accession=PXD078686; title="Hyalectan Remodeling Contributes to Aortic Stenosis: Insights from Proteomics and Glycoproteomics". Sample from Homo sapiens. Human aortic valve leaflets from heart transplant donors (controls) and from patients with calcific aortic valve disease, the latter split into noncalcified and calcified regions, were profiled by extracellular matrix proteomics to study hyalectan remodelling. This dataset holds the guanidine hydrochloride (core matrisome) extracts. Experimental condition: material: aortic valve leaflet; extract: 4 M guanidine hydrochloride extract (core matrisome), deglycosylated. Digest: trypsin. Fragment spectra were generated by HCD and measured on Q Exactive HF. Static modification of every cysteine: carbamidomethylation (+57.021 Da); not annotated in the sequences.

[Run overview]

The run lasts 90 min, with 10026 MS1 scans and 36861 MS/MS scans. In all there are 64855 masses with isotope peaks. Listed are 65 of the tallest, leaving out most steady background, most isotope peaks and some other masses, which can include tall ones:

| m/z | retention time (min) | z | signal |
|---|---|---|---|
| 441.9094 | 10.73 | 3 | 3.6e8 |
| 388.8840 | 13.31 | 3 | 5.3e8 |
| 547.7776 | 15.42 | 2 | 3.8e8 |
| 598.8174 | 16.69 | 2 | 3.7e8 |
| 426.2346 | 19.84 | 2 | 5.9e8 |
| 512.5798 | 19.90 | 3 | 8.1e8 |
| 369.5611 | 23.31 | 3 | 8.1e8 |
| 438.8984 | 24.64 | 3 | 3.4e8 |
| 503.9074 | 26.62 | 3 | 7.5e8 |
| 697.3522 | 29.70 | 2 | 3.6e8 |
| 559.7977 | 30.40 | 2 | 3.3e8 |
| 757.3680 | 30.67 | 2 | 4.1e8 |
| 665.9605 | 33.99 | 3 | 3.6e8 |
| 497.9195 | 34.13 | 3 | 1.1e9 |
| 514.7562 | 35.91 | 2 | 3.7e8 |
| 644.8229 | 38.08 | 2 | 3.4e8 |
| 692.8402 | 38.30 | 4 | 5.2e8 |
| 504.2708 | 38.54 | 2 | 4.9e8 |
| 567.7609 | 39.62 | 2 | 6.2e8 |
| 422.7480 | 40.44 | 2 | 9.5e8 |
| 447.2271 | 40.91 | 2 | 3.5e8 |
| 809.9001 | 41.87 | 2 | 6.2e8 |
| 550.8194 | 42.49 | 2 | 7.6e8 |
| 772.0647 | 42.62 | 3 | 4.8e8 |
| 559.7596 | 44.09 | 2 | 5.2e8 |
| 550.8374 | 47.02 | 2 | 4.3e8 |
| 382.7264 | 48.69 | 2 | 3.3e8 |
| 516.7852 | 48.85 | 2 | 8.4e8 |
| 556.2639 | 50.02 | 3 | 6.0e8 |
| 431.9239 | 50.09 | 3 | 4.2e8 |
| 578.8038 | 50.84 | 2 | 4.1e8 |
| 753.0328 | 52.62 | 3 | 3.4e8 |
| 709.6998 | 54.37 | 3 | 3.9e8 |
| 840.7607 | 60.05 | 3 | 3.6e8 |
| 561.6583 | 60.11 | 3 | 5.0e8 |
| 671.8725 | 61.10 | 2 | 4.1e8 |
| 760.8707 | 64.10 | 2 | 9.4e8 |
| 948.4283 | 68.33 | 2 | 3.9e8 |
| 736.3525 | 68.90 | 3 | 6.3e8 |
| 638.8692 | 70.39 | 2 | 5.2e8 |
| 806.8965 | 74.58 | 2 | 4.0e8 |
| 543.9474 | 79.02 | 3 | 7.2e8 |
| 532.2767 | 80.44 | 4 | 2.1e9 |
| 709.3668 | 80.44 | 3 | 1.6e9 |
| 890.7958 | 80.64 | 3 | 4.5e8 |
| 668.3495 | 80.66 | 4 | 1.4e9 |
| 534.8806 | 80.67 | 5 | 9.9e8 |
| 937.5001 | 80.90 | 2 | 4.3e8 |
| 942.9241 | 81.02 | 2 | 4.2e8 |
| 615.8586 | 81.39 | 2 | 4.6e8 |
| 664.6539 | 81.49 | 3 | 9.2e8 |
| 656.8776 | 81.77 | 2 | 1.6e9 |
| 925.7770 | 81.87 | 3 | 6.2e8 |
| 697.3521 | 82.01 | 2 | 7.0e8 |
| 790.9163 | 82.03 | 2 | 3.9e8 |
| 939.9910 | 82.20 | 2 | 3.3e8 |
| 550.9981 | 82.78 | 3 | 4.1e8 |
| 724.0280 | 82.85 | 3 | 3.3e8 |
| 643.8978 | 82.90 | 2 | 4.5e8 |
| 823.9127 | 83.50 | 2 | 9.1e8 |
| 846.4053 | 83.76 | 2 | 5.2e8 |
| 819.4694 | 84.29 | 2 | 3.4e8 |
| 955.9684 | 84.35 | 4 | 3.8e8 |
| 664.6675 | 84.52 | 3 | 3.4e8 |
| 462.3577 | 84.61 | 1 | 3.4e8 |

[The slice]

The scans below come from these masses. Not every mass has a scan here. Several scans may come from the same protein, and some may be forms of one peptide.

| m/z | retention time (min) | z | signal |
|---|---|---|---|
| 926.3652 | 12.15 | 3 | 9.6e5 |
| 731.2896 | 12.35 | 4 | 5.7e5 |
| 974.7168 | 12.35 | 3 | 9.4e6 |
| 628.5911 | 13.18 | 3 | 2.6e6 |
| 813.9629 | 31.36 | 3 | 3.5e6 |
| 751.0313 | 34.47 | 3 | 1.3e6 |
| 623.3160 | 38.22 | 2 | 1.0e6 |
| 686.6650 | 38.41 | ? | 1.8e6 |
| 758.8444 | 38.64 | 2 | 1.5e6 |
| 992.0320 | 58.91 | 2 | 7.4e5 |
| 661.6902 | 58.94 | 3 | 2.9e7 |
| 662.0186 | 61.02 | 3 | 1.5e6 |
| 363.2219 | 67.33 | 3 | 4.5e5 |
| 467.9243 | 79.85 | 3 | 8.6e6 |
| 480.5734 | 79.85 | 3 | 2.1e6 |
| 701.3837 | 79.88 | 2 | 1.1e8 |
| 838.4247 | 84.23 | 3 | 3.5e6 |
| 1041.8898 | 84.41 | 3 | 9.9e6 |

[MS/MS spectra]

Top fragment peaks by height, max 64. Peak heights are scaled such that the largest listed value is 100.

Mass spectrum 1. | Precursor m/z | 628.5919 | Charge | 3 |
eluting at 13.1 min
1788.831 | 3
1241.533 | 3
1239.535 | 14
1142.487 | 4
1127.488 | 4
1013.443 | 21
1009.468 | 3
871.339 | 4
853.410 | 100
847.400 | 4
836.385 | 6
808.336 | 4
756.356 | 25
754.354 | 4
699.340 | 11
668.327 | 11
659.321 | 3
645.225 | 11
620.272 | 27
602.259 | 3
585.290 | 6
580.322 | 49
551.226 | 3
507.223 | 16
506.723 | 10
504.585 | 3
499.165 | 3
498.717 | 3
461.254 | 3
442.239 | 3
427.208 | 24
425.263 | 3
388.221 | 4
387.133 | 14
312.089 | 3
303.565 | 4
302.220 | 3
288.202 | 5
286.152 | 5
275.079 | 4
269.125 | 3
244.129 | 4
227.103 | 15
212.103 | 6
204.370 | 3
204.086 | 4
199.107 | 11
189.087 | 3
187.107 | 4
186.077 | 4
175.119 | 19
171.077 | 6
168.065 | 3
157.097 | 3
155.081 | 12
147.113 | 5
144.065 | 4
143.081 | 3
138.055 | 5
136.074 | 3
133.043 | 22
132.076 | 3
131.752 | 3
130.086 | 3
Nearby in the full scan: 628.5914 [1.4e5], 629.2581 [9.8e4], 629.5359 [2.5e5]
Ion assignments:
175.119 → y1 +R
288.202 → y2 +L
425.263 → y3 +H
585.290 → y4 +C
699.340 → y5 +N
756.356 → y6 +G
853.410 → y7 +P
427.208 → y7++
1013.443 → y8 +C
507.223 → y8++
1142.487 → y9 +E
1239.535 → y10 +P
620.272 → y10++
808.336 → y13++ +CSE
155.081 → b2 +GP
269.125 → b3 +N
645.225 → b6 +CSE
871.339 → b8 +PE
836.385 → y7-NH3
498.717 → y8-NH3++
499.165 → b5-NH3
199.107 → internal EP-CO
212.103 → internal PN
227.103 → internal EP
275.079 → internal NC
387.133 → internal PEC
133.043 → imm. C(cam)
Best candidate: GPNCSEPECPGNCHLR
Probability: 99%
Other possibilities: nothing close

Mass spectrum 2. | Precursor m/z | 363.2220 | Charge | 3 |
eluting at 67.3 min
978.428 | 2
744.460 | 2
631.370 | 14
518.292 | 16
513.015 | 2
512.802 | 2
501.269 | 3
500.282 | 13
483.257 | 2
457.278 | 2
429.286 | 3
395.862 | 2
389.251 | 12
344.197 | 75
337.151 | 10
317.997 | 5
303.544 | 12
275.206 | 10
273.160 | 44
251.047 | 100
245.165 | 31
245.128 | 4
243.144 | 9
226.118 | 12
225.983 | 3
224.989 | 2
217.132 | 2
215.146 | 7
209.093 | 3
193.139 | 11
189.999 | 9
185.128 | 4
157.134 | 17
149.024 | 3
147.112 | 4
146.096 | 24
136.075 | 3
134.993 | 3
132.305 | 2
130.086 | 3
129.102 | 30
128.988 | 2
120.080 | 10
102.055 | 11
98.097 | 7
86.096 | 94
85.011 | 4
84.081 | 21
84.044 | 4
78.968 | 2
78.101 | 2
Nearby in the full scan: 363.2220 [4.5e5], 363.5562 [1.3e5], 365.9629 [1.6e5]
Ion assignments:
147.112 → y1 +K
275.206 → y2 +K
389.251 → y3 +N
518.292 → y4 +E
631.370 → y5 +L
744.460 → y6 +I
273.160 → b2 +[Delta:H(2)C(2)]-VF
344.197 → b3 +A
457.278 → b4 +I
129.102 → y1-H2O
130.086 → y1-NH3
500.282 → y4-H2O
501.269 → y4-NH3
98.097 → a1
245.165 → a2
429.286 → a4
157.134 → internal AI-CO
185.128 → internal AI
243.144 → internal NK
84.044 → imm. E-H2O
84.081 → imm. K-NH3
86.096 → imm. L/I
102.055 → imm. E
120.080 → imm. F
Best candidate: [Delta:H(2)C(2)]-VFAILENKK
Probability: 90%
Other possibilities: nothing close

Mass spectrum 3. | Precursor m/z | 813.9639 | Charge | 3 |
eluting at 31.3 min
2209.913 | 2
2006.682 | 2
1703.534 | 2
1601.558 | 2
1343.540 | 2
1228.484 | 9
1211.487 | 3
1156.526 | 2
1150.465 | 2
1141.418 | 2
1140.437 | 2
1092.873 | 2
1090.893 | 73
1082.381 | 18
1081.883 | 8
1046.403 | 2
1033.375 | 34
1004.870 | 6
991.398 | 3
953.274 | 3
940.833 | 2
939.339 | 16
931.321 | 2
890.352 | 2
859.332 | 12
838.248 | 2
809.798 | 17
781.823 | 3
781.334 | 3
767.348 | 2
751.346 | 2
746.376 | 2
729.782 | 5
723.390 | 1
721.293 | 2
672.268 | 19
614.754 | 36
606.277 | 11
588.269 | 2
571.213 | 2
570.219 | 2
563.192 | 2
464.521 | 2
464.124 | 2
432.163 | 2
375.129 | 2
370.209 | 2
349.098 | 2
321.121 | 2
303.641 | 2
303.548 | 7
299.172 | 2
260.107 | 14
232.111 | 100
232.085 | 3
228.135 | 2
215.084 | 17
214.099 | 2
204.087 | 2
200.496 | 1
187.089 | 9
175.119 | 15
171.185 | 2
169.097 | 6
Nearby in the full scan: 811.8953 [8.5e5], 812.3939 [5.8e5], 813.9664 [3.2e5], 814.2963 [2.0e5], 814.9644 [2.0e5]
Ion assignments:
175.119 → y1 +R
606.277 → y4 +CRD
303.641 → y4++
721.293 → y5 +D
1228.484 → y10
614.754 → y10++
1343.540 → y11 +D
672.268 → y11++
729.782 → y12++ +D
809.798 → y13++ +C
859.332 → y14++ +V
939.339 → y15++ +C
1004.870 → y16++ +M
1033.375 → y17++ +G
1090.893 → y18++ +N[Deamidated]
1140.437 → y19++ +V
260.107 → b2 +CV
375.129 → b3 +N[Deamidated]
432.163 → b4 +G
563.192 → b5 +M
588.269 → y4-H2O
890.352 → y7-NH3
991.398 → y8-NH3
1211.487 → y10-NH3
1601.558 → y13-NH3
1081.883 → y18-H2O++
1082.381 → y18-NH3++
232.111 → a2
349.098 → internal GMC
464.124 → internal N[Deamidated]GMC
Best candidate: CVN[Deamidated]GMCVCDDGYTGEDCRDR
Probability: 99%
Other possibilities: nothing close

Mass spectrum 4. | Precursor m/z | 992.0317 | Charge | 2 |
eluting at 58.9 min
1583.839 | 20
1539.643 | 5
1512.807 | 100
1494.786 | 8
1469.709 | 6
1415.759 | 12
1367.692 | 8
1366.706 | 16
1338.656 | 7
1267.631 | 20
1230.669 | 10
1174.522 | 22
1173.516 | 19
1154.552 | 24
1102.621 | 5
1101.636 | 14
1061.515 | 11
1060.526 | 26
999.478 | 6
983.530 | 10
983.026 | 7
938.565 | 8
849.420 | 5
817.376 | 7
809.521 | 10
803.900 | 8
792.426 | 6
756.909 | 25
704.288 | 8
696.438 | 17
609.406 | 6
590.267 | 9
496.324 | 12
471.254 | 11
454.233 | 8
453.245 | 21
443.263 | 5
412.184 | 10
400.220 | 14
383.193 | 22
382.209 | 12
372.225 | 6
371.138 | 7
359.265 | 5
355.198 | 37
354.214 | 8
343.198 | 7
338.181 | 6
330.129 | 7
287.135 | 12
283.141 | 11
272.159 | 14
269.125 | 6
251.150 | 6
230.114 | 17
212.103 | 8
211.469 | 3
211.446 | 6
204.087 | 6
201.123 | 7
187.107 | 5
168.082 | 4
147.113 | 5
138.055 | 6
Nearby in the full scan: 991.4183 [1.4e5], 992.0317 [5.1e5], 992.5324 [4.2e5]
Ion assignments:
147.113 → y1 +K
359.265 → y3 +IV
496.324 → y4 +H
609.406 → y5 +L
696.438 → y6 +S
809.521 → y7 +I
938.565 → y8 +E
1101.636 → y9 +Y
1230.669 → y10 +E
1415.759 → y12 +GQ
1512.807 → y13 +P
756.909 → y13++
1583.839 → y14 +A
792.426 → y14++
230.114 → b2 +QT
287.135 → b3 +G
400.220 → b4 +L
471.254 → b5 +A
1174.522 → b11
1494.786 → y13-H2O
212.103 → b2-H2O
269.125 → b3-H2O
382.209 → b4-H2O
383.193 → b4-NH3
453.245 → b5-H2O
454.233 → b5-NH3
1469.709 → b14-H2O
803.900 → b15-H2O++
372.225 → a4
443.263 → a5
983.026 → precursor-H2O++
983.530 → precursor-NH3++
201.123 → internal IS
251.150 → internal LH
272.159 → internal TGL
283.141 → internal PGQ
338.181 → internal SLH
343.198 → internal TGLA
412.184 → internal PGQE
704.288 → internal PGQEYE
Best candidate: QTGLAPGQEYEISLHIVK
Probability: 99%
Other possibilities: nothing close

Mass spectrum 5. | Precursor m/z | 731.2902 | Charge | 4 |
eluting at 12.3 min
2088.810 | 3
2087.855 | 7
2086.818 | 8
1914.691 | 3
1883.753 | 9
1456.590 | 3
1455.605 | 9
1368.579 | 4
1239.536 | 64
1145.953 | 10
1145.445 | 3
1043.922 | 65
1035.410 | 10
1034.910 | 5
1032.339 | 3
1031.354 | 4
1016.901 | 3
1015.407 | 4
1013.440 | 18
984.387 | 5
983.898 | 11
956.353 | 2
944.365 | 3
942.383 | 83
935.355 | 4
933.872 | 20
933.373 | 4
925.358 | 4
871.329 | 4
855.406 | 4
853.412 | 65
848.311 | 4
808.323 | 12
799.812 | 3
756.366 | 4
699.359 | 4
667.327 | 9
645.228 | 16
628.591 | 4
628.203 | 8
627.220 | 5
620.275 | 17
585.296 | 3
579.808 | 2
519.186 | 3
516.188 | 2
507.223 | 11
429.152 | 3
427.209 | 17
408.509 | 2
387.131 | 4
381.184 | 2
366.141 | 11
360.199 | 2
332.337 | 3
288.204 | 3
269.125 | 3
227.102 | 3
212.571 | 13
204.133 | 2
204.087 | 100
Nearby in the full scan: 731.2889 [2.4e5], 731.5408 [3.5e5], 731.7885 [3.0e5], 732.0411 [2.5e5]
Ion assignments:
288.204 → y2 +LR
585.296 → y4 +CH
756.366 → y6 +GN
853.412 → y7 +P
427.209 → y7++
1013.440 → y8 +C
507.223 → y8++
1239.536 → y10 +PE
620.275 → y10++
1368.579 → y11 +E
1455.605 → y12 +S
808.323 → y13++ +C
269.125 → b3 +GPN
429.152 → b4 +C
516.188 → b5 +S
645.228 → b6 +E
871.329 → b8 +PE
1031.354 → b9 +C
799.812 → y13-NH3++
627.220 → b6-H2O
628.203 → b6-NH3
204.087 → ox HexNAc
366.141 → ox HexHexNAc
628.591 → Y0+++
942.383 → Y0++
1043.922 → Y1++
1883.753 → Y0
2086.818 → Y1
227.102 → internal EP
387.131 → internal PEC
Best candidate: GPNCSEPECPGNCHLR, glycosylated (about 1038 Da of glycan, composition uncertain)
Probability: 90%
Other possibilities: nothing close

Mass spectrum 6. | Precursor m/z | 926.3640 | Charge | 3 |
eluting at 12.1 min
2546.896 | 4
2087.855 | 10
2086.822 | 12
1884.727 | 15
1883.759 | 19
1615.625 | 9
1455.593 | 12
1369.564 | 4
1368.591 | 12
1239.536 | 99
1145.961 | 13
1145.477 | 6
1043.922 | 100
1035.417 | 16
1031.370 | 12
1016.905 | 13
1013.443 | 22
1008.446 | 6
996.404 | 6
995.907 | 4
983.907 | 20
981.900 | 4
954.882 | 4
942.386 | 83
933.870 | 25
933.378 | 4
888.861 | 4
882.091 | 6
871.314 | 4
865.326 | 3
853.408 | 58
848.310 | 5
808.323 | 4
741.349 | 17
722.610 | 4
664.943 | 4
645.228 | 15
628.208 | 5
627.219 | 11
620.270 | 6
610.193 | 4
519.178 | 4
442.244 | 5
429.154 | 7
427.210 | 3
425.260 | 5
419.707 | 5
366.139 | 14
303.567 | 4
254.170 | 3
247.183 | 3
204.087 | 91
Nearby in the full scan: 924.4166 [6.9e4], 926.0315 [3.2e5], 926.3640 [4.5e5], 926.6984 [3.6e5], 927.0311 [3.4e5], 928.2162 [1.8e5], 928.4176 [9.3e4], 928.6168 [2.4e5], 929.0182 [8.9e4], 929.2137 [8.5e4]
Ion assignments:
425.260 → y3 +HLR
853.408 → y7
427.210 → y7++
1013.443 → y8 +C
1239.536 → y10 +PE
620.270 → y10++
1368.591 → y11 +E
1455.593 → y12 +S
1615.625 → y13 +C
808.323 → y13++
429.154 → b4
645.228 → b6 +SE
871.314 → b8 +PE
1031.370 → b9 +C
996.404 → y8-NH3
627.219 → b6-H2O
628.208 → b6-NH3
204.087 → ox HexNAc
366.139 → ox HexHexNAc
942.386 → Y0++
1043.922 → Y1++
1145.477 → Y2++
1883.759 → Y0
2086.822 → Y1
Best candidate: GPN[Glycan:HexNAc2Hex3]CSEPECPGNCHLR as its M+1 isotope
Probability: 90%
Other possibilities: nothing close

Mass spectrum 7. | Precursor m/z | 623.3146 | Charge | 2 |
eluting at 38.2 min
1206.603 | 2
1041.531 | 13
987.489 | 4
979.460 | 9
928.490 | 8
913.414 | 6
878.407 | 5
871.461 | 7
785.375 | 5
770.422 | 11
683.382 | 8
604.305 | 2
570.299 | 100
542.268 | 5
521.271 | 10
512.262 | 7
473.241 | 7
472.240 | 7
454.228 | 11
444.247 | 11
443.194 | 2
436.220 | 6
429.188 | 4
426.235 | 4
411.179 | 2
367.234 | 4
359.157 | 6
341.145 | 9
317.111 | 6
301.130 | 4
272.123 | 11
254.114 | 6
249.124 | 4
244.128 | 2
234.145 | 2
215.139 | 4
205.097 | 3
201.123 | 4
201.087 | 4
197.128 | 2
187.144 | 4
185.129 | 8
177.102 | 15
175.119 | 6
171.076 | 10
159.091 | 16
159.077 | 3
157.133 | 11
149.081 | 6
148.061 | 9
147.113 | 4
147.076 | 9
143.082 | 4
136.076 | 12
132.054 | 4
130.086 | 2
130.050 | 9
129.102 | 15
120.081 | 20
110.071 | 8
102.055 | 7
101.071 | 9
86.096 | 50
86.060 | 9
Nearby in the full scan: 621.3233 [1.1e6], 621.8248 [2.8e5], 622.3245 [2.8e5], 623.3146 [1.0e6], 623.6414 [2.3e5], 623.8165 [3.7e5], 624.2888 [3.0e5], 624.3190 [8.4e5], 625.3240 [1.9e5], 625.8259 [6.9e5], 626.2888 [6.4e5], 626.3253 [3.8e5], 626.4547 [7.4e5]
Ion assignments:
175.119 → y1 +R
473.241 → y5
570.299 → y6 +P
683.382 → y7 +L
770.422 → y8 +S
871.461 → y9 +T
928.490 → y10 +G
1041.531 → y11 +P[Oxidation]
521.271 → y11++
205.097 → b2 +GF
512.262 → y11-H2O++
177.102 → a2
143.082 → internal P[Oxidation]G-CO
159.077 → internal GT
171.076 → internal P[Oxidation]G
201.123 → internal SL
254.114 → internal P[Oxidation]GT-H2O
272.123 → internal P[Oxidation]GT
359.157 → internal P[Oxidation]GTS
472.240 → internal P[Oxidation]GTSL
86.096 → imm. L/I
120.081 → imm. F
Best candidate: GFP[Oxidation]GTSLPGPSGR
Probability: 90%
Other possibilities: nothing close

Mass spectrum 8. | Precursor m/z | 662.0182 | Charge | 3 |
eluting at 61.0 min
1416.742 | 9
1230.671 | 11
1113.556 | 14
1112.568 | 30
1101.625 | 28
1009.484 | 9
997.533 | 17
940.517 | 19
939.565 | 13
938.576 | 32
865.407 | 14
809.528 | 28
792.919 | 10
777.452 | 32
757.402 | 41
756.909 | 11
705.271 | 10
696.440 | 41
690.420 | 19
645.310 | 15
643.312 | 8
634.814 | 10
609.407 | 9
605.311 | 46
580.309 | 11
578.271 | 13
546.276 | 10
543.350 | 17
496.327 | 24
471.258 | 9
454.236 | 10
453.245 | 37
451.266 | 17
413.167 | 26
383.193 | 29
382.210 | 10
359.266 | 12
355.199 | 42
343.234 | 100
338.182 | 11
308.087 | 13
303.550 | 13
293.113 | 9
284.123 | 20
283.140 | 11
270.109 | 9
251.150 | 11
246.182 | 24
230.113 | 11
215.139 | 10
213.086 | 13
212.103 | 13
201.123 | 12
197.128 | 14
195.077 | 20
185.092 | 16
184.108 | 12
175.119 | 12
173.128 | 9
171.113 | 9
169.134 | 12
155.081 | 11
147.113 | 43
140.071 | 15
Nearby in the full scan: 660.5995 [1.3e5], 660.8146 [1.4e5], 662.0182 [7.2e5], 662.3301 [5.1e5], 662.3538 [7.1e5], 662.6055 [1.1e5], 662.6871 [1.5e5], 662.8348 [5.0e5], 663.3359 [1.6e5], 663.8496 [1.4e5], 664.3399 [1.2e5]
Against scan 4, the neutral mass is about 0.98 Da heavier. Shared peaks include that scan's y3, y4, y5, y6, y7, y8, y9 and y10. Shifted by that mass, divided by the ion's charge: that scan's y12 to 1416.742, y13++ to 757.402, y14++ to 792.919.
Ion assignments:
147.113 → y1 +K
246.182 → y2 +V
359.266 → y3 +I
496.327 → y4 +H
609.407 → y5 +L
696.440 → y6 +S
809.528 → y7 +I
938.576 → y8 +E
1101.625 → y9 +Y
1230.671 → y10 +E
1416.742 → y12 +GQ[Deamidated]
757.402 → y13++ +P
792.919 → y14++ +A
230.113 → b2 +QT
471.258 → b5 +GLA
212.103 → b2-H2O
213.086 → b2-NH3
270.109 → b3-NH3
382.210 → b4-H2O
383.193 → b4-NH3
453.245 → b5-H2O
454.236 → b5-NH3
865.407 → b9-H2O
284.123 → internal PGQ[Deamidated]
338.182 → internal SLH
413.167 → internal PGQ[Deamidated]E
451.266 → internal ISLH
705.271 → internal PGQ[Deamidated]EYE
Best candidate: QTGLAPGQ[Deamidated]EYEISLHIVK
Probability: 95%
Other possibilities: nothing close

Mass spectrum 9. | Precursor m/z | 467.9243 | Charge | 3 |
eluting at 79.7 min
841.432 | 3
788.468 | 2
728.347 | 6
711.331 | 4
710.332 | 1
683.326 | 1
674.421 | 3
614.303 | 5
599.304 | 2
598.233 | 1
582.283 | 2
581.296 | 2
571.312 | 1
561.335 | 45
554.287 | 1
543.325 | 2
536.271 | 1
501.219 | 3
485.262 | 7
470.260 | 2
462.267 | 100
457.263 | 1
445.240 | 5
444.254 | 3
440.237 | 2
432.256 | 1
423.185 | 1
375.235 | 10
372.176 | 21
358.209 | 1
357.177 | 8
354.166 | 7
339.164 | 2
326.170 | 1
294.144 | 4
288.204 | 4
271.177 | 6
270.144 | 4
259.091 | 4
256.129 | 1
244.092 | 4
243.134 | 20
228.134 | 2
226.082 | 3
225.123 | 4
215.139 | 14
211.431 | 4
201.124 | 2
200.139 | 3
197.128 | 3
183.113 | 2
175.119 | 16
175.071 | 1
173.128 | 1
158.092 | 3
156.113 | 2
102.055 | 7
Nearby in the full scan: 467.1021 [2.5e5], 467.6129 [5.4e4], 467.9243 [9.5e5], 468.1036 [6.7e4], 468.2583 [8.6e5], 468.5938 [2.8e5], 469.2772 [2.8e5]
Ion assignments:
175.119 → y1 +R
288.204 → y2 +L
375.235 → y3 +S
462.267 → y4 +S
561.335 → y5 +V
674.421 → y6 +L
788.468 → y7 +N
243.134 → b2 +LE
372.176 → b3 +E
485.262 → b4 +L
614.303 → b5 +E
728.347 → b6 +N
841.432 → b7 +L
158.092 → y1-NH3
271.177 → y2-NH3
358.209 → y3-NH3
444.254 → y4-H2O
445.240 → y4-NH3
543.325 → y5-H2O
571.312 → y10-H2O++
225.123 → b2-H2O
354.166 → b3-H2O
710.332 → b6-H2O
215.139 → a2
457.263 → a4
173.128 → internal SL-CO
175.071 → internal SS
183.113 → internal SL-H2O
200.139 → internal NL-CO
201.124 → internal SL
226.082 → internal EN-H2O
228.134 → internal NL
244.092 → internal EN
259.091 → internal EE
339.164 → internal LEN-H2O
357.177 → internal LEN
470.260 → internal LENL
501.219 → internal EELE
102.055 → imm. E
Best candidate: LEELENLVSSLR
Probability: 99%
Other possibilities: nothing close

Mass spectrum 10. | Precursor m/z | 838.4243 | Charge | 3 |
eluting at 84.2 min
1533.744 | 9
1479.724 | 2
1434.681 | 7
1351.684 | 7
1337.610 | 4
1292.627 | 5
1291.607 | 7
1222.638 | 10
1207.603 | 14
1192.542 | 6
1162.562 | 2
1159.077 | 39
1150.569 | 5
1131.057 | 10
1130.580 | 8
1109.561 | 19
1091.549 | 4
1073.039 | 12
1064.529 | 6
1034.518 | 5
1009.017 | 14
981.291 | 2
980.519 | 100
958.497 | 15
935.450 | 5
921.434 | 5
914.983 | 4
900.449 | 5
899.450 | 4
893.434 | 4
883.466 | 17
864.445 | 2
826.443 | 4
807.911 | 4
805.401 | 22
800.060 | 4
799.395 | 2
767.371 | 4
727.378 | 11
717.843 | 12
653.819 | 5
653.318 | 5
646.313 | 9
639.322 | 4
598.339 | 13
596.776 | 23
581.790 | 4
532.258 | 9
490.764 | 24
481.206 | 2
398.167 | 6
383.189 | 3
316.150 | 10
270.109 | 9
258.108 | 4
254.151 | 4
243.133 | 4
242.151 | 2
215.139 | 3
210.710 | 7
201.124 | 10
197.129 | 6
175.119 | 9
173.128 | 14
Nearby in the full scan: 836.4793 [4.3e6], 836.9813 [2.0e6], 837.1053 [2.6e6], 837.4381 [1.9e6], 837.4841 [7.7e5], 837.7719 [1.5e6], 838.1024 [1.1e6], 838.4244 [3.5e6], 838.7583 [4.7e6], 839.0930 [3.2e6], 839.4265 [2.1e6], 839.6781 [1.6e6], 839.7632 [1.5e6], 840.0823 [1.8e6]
Ion assignments: no ion series assigned
Best candidate: none found

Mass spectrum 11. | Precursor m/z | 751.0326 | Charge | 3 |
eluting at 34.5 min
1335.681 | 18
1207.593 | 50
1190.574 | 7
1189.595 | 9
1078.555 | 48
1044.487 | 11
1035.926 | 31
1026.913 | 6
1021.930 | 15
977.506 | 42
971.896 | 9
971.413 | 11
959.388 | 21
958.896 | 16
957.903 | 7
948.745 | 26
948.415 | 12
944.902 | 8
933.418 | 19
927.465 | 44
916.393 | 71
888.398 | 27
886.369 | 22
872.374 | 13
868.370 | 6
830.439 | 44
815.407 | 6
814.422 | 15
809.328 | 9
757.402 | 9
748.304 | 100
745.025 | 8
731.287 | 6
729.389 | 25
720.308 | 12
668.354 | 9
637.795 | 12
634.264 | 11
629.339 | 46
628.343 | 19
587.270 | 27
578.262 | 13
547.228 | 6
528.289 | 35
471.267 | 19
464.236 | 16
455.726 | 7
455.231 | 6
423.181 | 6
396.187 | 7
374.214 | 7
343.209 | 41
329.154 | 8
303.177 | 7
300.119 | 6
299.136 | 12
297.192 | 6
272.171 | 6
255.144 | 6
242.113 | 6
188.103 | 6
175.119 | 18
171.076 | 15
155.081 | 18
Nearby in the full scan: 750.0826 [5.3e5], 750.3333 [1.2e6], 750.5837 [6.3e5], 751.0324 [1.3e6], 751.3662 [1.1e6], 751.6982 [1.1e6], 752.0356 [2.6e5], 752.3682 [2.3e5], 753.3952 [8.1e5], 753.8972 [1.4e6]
Ion assignments:
175.119 → y1 +R
272.171 → y2 +P
343.209 → y3 +A
628.343 → y6 +GLD
729.389 → y7 +T
830.439 → y8 +T
977.506 → y9 +F
1078.555 → y10 +T
1207.593 → y11 +E
1335.681 → y12 +K
668.354 → y12++
329.154 → b3 +RGD
547.228 → b5 +MS
634.264 → b6 +S
748.304 → b7 +N
423.181 → b8++ +P
916.393 → b9 +A
1044.487 → b10 +K
587.270 → b11++ +E
637.795 → b12++ +T
255.144 → y2-NH3
1189.595 → y11-H2O
1190.574 → y11-NH3
731.287 → b7-NH3
578.262 → b11-H2O++
720.308 → a7
888.398 → a9
745.025 → precursor-H2O+++
297.192 → internal PAK
299.136 → internal SNP
Best candidate: RGDMSSNPAKETFTTGLDAPR
Probability: 99%
Other possibilities: nothing close

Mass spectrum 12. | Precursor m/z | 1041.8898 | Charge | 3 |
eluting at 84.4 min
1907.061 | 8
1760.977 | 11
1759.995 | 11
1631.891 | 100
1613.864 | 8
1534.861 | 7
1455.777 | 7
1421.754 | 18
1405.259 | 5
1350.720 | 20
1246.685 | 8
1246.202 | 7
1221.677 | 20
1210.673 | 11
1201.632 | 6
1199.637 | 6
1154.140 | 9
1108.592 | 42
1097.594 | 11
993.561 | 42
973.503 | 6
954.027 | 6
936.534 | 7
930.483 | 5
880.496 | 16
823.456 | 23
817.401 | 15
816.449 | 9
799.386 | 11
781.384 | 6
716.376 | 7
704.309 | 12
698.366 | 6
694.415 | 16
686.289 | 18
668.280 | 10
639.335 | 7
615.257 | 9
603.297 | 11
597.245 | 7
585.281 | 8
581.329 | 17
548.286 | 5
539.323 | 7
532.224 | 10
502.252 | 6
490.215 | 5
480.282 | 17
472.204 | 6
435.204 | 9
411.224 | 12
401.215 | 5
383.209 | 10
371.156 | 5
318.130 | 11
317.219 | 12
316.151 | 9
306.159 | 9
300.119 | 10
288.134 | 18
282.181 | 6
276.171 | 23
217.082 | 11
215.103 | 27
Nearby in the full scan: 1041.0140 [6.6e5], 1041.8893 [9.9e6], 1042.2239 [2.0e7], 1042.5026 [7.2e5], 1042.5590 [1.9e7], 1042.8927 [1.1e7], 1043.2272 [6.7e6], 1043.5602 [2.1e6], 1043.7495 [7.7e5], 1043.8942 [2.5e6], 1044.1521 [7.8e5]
Ion assignments:
317.219 → y3 +GIK
480.282 → y4 +Y
581.329 → y5 +T
694.415 → y6 +L
823.456 → y7 +E
936.534 → y8 +I
993.561 → y9 +G
1108.592 → y10 +D
1221.677 → y11 +I
1350.720 → y12 +E
1421.754 → y13 +A
1631.891 → y15 +PL
816.449 → y15++
1759.995 → y16 +K
880.496 → y16++
1907.061 → y17 +F
954.027 → y17++
1097.594 → y19++ +TW
1154.140 → y20++ +I
1210.673 → y21++ +L
1246.202 → y22++ +A
215.103 → b2 +DV
316.151 → b3 +T
532.224 → b5 +DT
704.309 → b7 +TA
817.401 → b8 +L
930.483 → b9 +I
1613.864 → y15-H2O
615.257 → b6-H2O
799.386 → b8-H2O
217.082 → internal TD
276.171 → internal FK
282.181 → internal PLA
288.134 → internal TW
300.119 → internal TDT-H2O
318.130 → internal TDT
411.224 → internal PLAE
435.204 → internal TWF
548.286 → internal ITWF
639.335 → internal PLAEID
Best candidate: DVTDTTALITWFKPLAEIDGIELTYGIK
Probability: 99%
Other possibilities: nothing close

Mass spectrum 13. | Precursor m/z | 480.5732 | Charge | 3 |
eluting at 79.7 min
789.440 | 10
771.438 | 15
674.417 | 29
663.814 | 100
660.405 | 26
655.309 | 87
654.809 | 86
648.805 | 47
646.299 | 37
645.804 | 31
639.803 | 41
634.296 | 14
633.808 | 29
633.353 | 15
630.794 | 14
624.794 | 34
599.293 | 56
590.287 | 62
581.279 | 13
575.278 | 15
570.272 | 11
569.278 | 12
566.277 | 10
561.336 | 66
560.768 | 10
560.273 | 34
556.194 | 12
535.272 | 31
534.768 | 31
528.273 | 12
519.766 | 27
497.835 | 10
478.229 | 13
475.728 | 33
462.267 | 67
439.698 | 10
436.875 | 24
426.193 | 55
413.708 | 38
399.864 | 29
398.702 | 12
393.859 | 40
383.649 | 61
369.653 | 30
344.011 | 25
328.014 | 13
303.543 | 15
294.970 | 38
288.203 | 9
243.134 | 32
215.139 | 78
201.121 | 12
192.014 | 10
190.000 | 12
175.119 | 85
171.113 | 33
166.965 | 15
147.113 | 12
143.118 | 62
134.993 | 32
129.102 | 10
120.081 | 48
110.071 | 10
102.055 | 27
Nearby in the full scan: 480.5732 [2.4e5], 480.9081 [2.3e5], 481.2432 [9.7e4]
Compared with scan 9, this peptide measures about 37.95 Da heavier. Recurring here: scan 9's b2, y1, y2, y4, y5 and y6.
Ion assignments:
175.119 → y1 +R
288.203 → y2 +L
462.267 → y4 +SS
561.336 → y5 +V
674.417 → y6 +L
478.229 → y8++ +E[Cation:Ca]N
534.768 → y9++ +L
599.293 → y10++ +E
399.864 → y10+++
663.814 → y11++ +E
243.134 → b2 +LE
771.438 → y7-NH3
590.287 → y10-H2O++
654.809 → y11-H2O++
215.139 → a2
201.121 → internal SL
102.055 → imm. E
535.272 → y9++ 13C
655.309 → y11-H2O++ 13C
Best candidate: LEELENLVSSLR + a calcium ion in place of two protons (+37.947 Da) (site open)
Probability: 90%
Other possibilities: nothing close

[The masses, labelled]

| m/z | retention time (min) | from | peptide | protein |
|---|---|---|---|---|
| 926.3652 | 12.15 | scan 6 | GPN[Glycan:HexNAc2Hex3]CSEPECPGNCHLR as its M+1 isotope | TNC |
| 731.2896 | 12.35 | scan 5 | GPNCSEPECPGNCHLR, glycosylated (about 1038 Da of glycan, composition uncertain) | TNC |
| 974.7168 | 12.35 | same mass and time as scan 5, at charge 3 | GPNCSEPECPGNCHLR carrying about 1038 Da of N-glycan of unsettled composition | TNC |
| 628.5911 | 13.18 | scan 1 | GPNCSEPECPGNCHLR | TNC |
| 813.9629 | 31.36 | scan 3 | CVN[Deamidated]GMCVCDDGYTGEDCRDR | TNC |
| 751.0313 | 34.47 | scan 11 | RGDMSSNPAKETFTTGLDAPR | TNC |
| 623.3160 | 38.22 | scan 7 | GFP[Oxidation]GTSLPGPSGR | COL4A1 |
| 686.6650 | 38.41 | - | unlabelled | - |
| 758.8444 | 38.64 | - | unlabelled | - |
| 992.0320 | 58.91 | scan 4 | QTGLAPGQEYEISLHIVK | TNC |
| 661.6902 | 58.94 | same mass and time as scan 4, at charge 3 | QTGLAPGQEYEISLHIVK | TNC |
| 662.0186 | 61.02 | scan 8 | QTGLAPGQ[Deamidated]EYEISLHIVK | TNC |
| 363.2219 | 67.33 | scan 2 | [Delta:H(2)C(2)]-VFAILENKK | TNC |
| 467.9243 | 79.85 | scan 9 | LEELENLVSSLR | TNC |
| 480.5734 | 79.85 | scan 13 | LEELENLVSSLR plus a calcium ion in place of two protons (+37.947 Da), site not determined | TNC |
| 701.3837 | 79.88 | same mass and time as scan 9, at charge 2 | LEELENLVSSLR | TNC |
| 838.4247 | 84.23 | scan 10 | unlabelled | - |
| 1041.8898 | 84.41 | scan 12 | DVTDTTALITWFKPLAEIDGIELTYGIK | TNC |

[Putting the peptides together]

- Scans 1, 2, 3, 4, 5, 6, 8, 9, 11, 12 and 13: 7 peptides of Tenascin (TNC, P24821). These scans cover residues 126-137, 182-197, 480-499, 692-700, 770-787, 813-840 and 877-897 of its 2201 residues.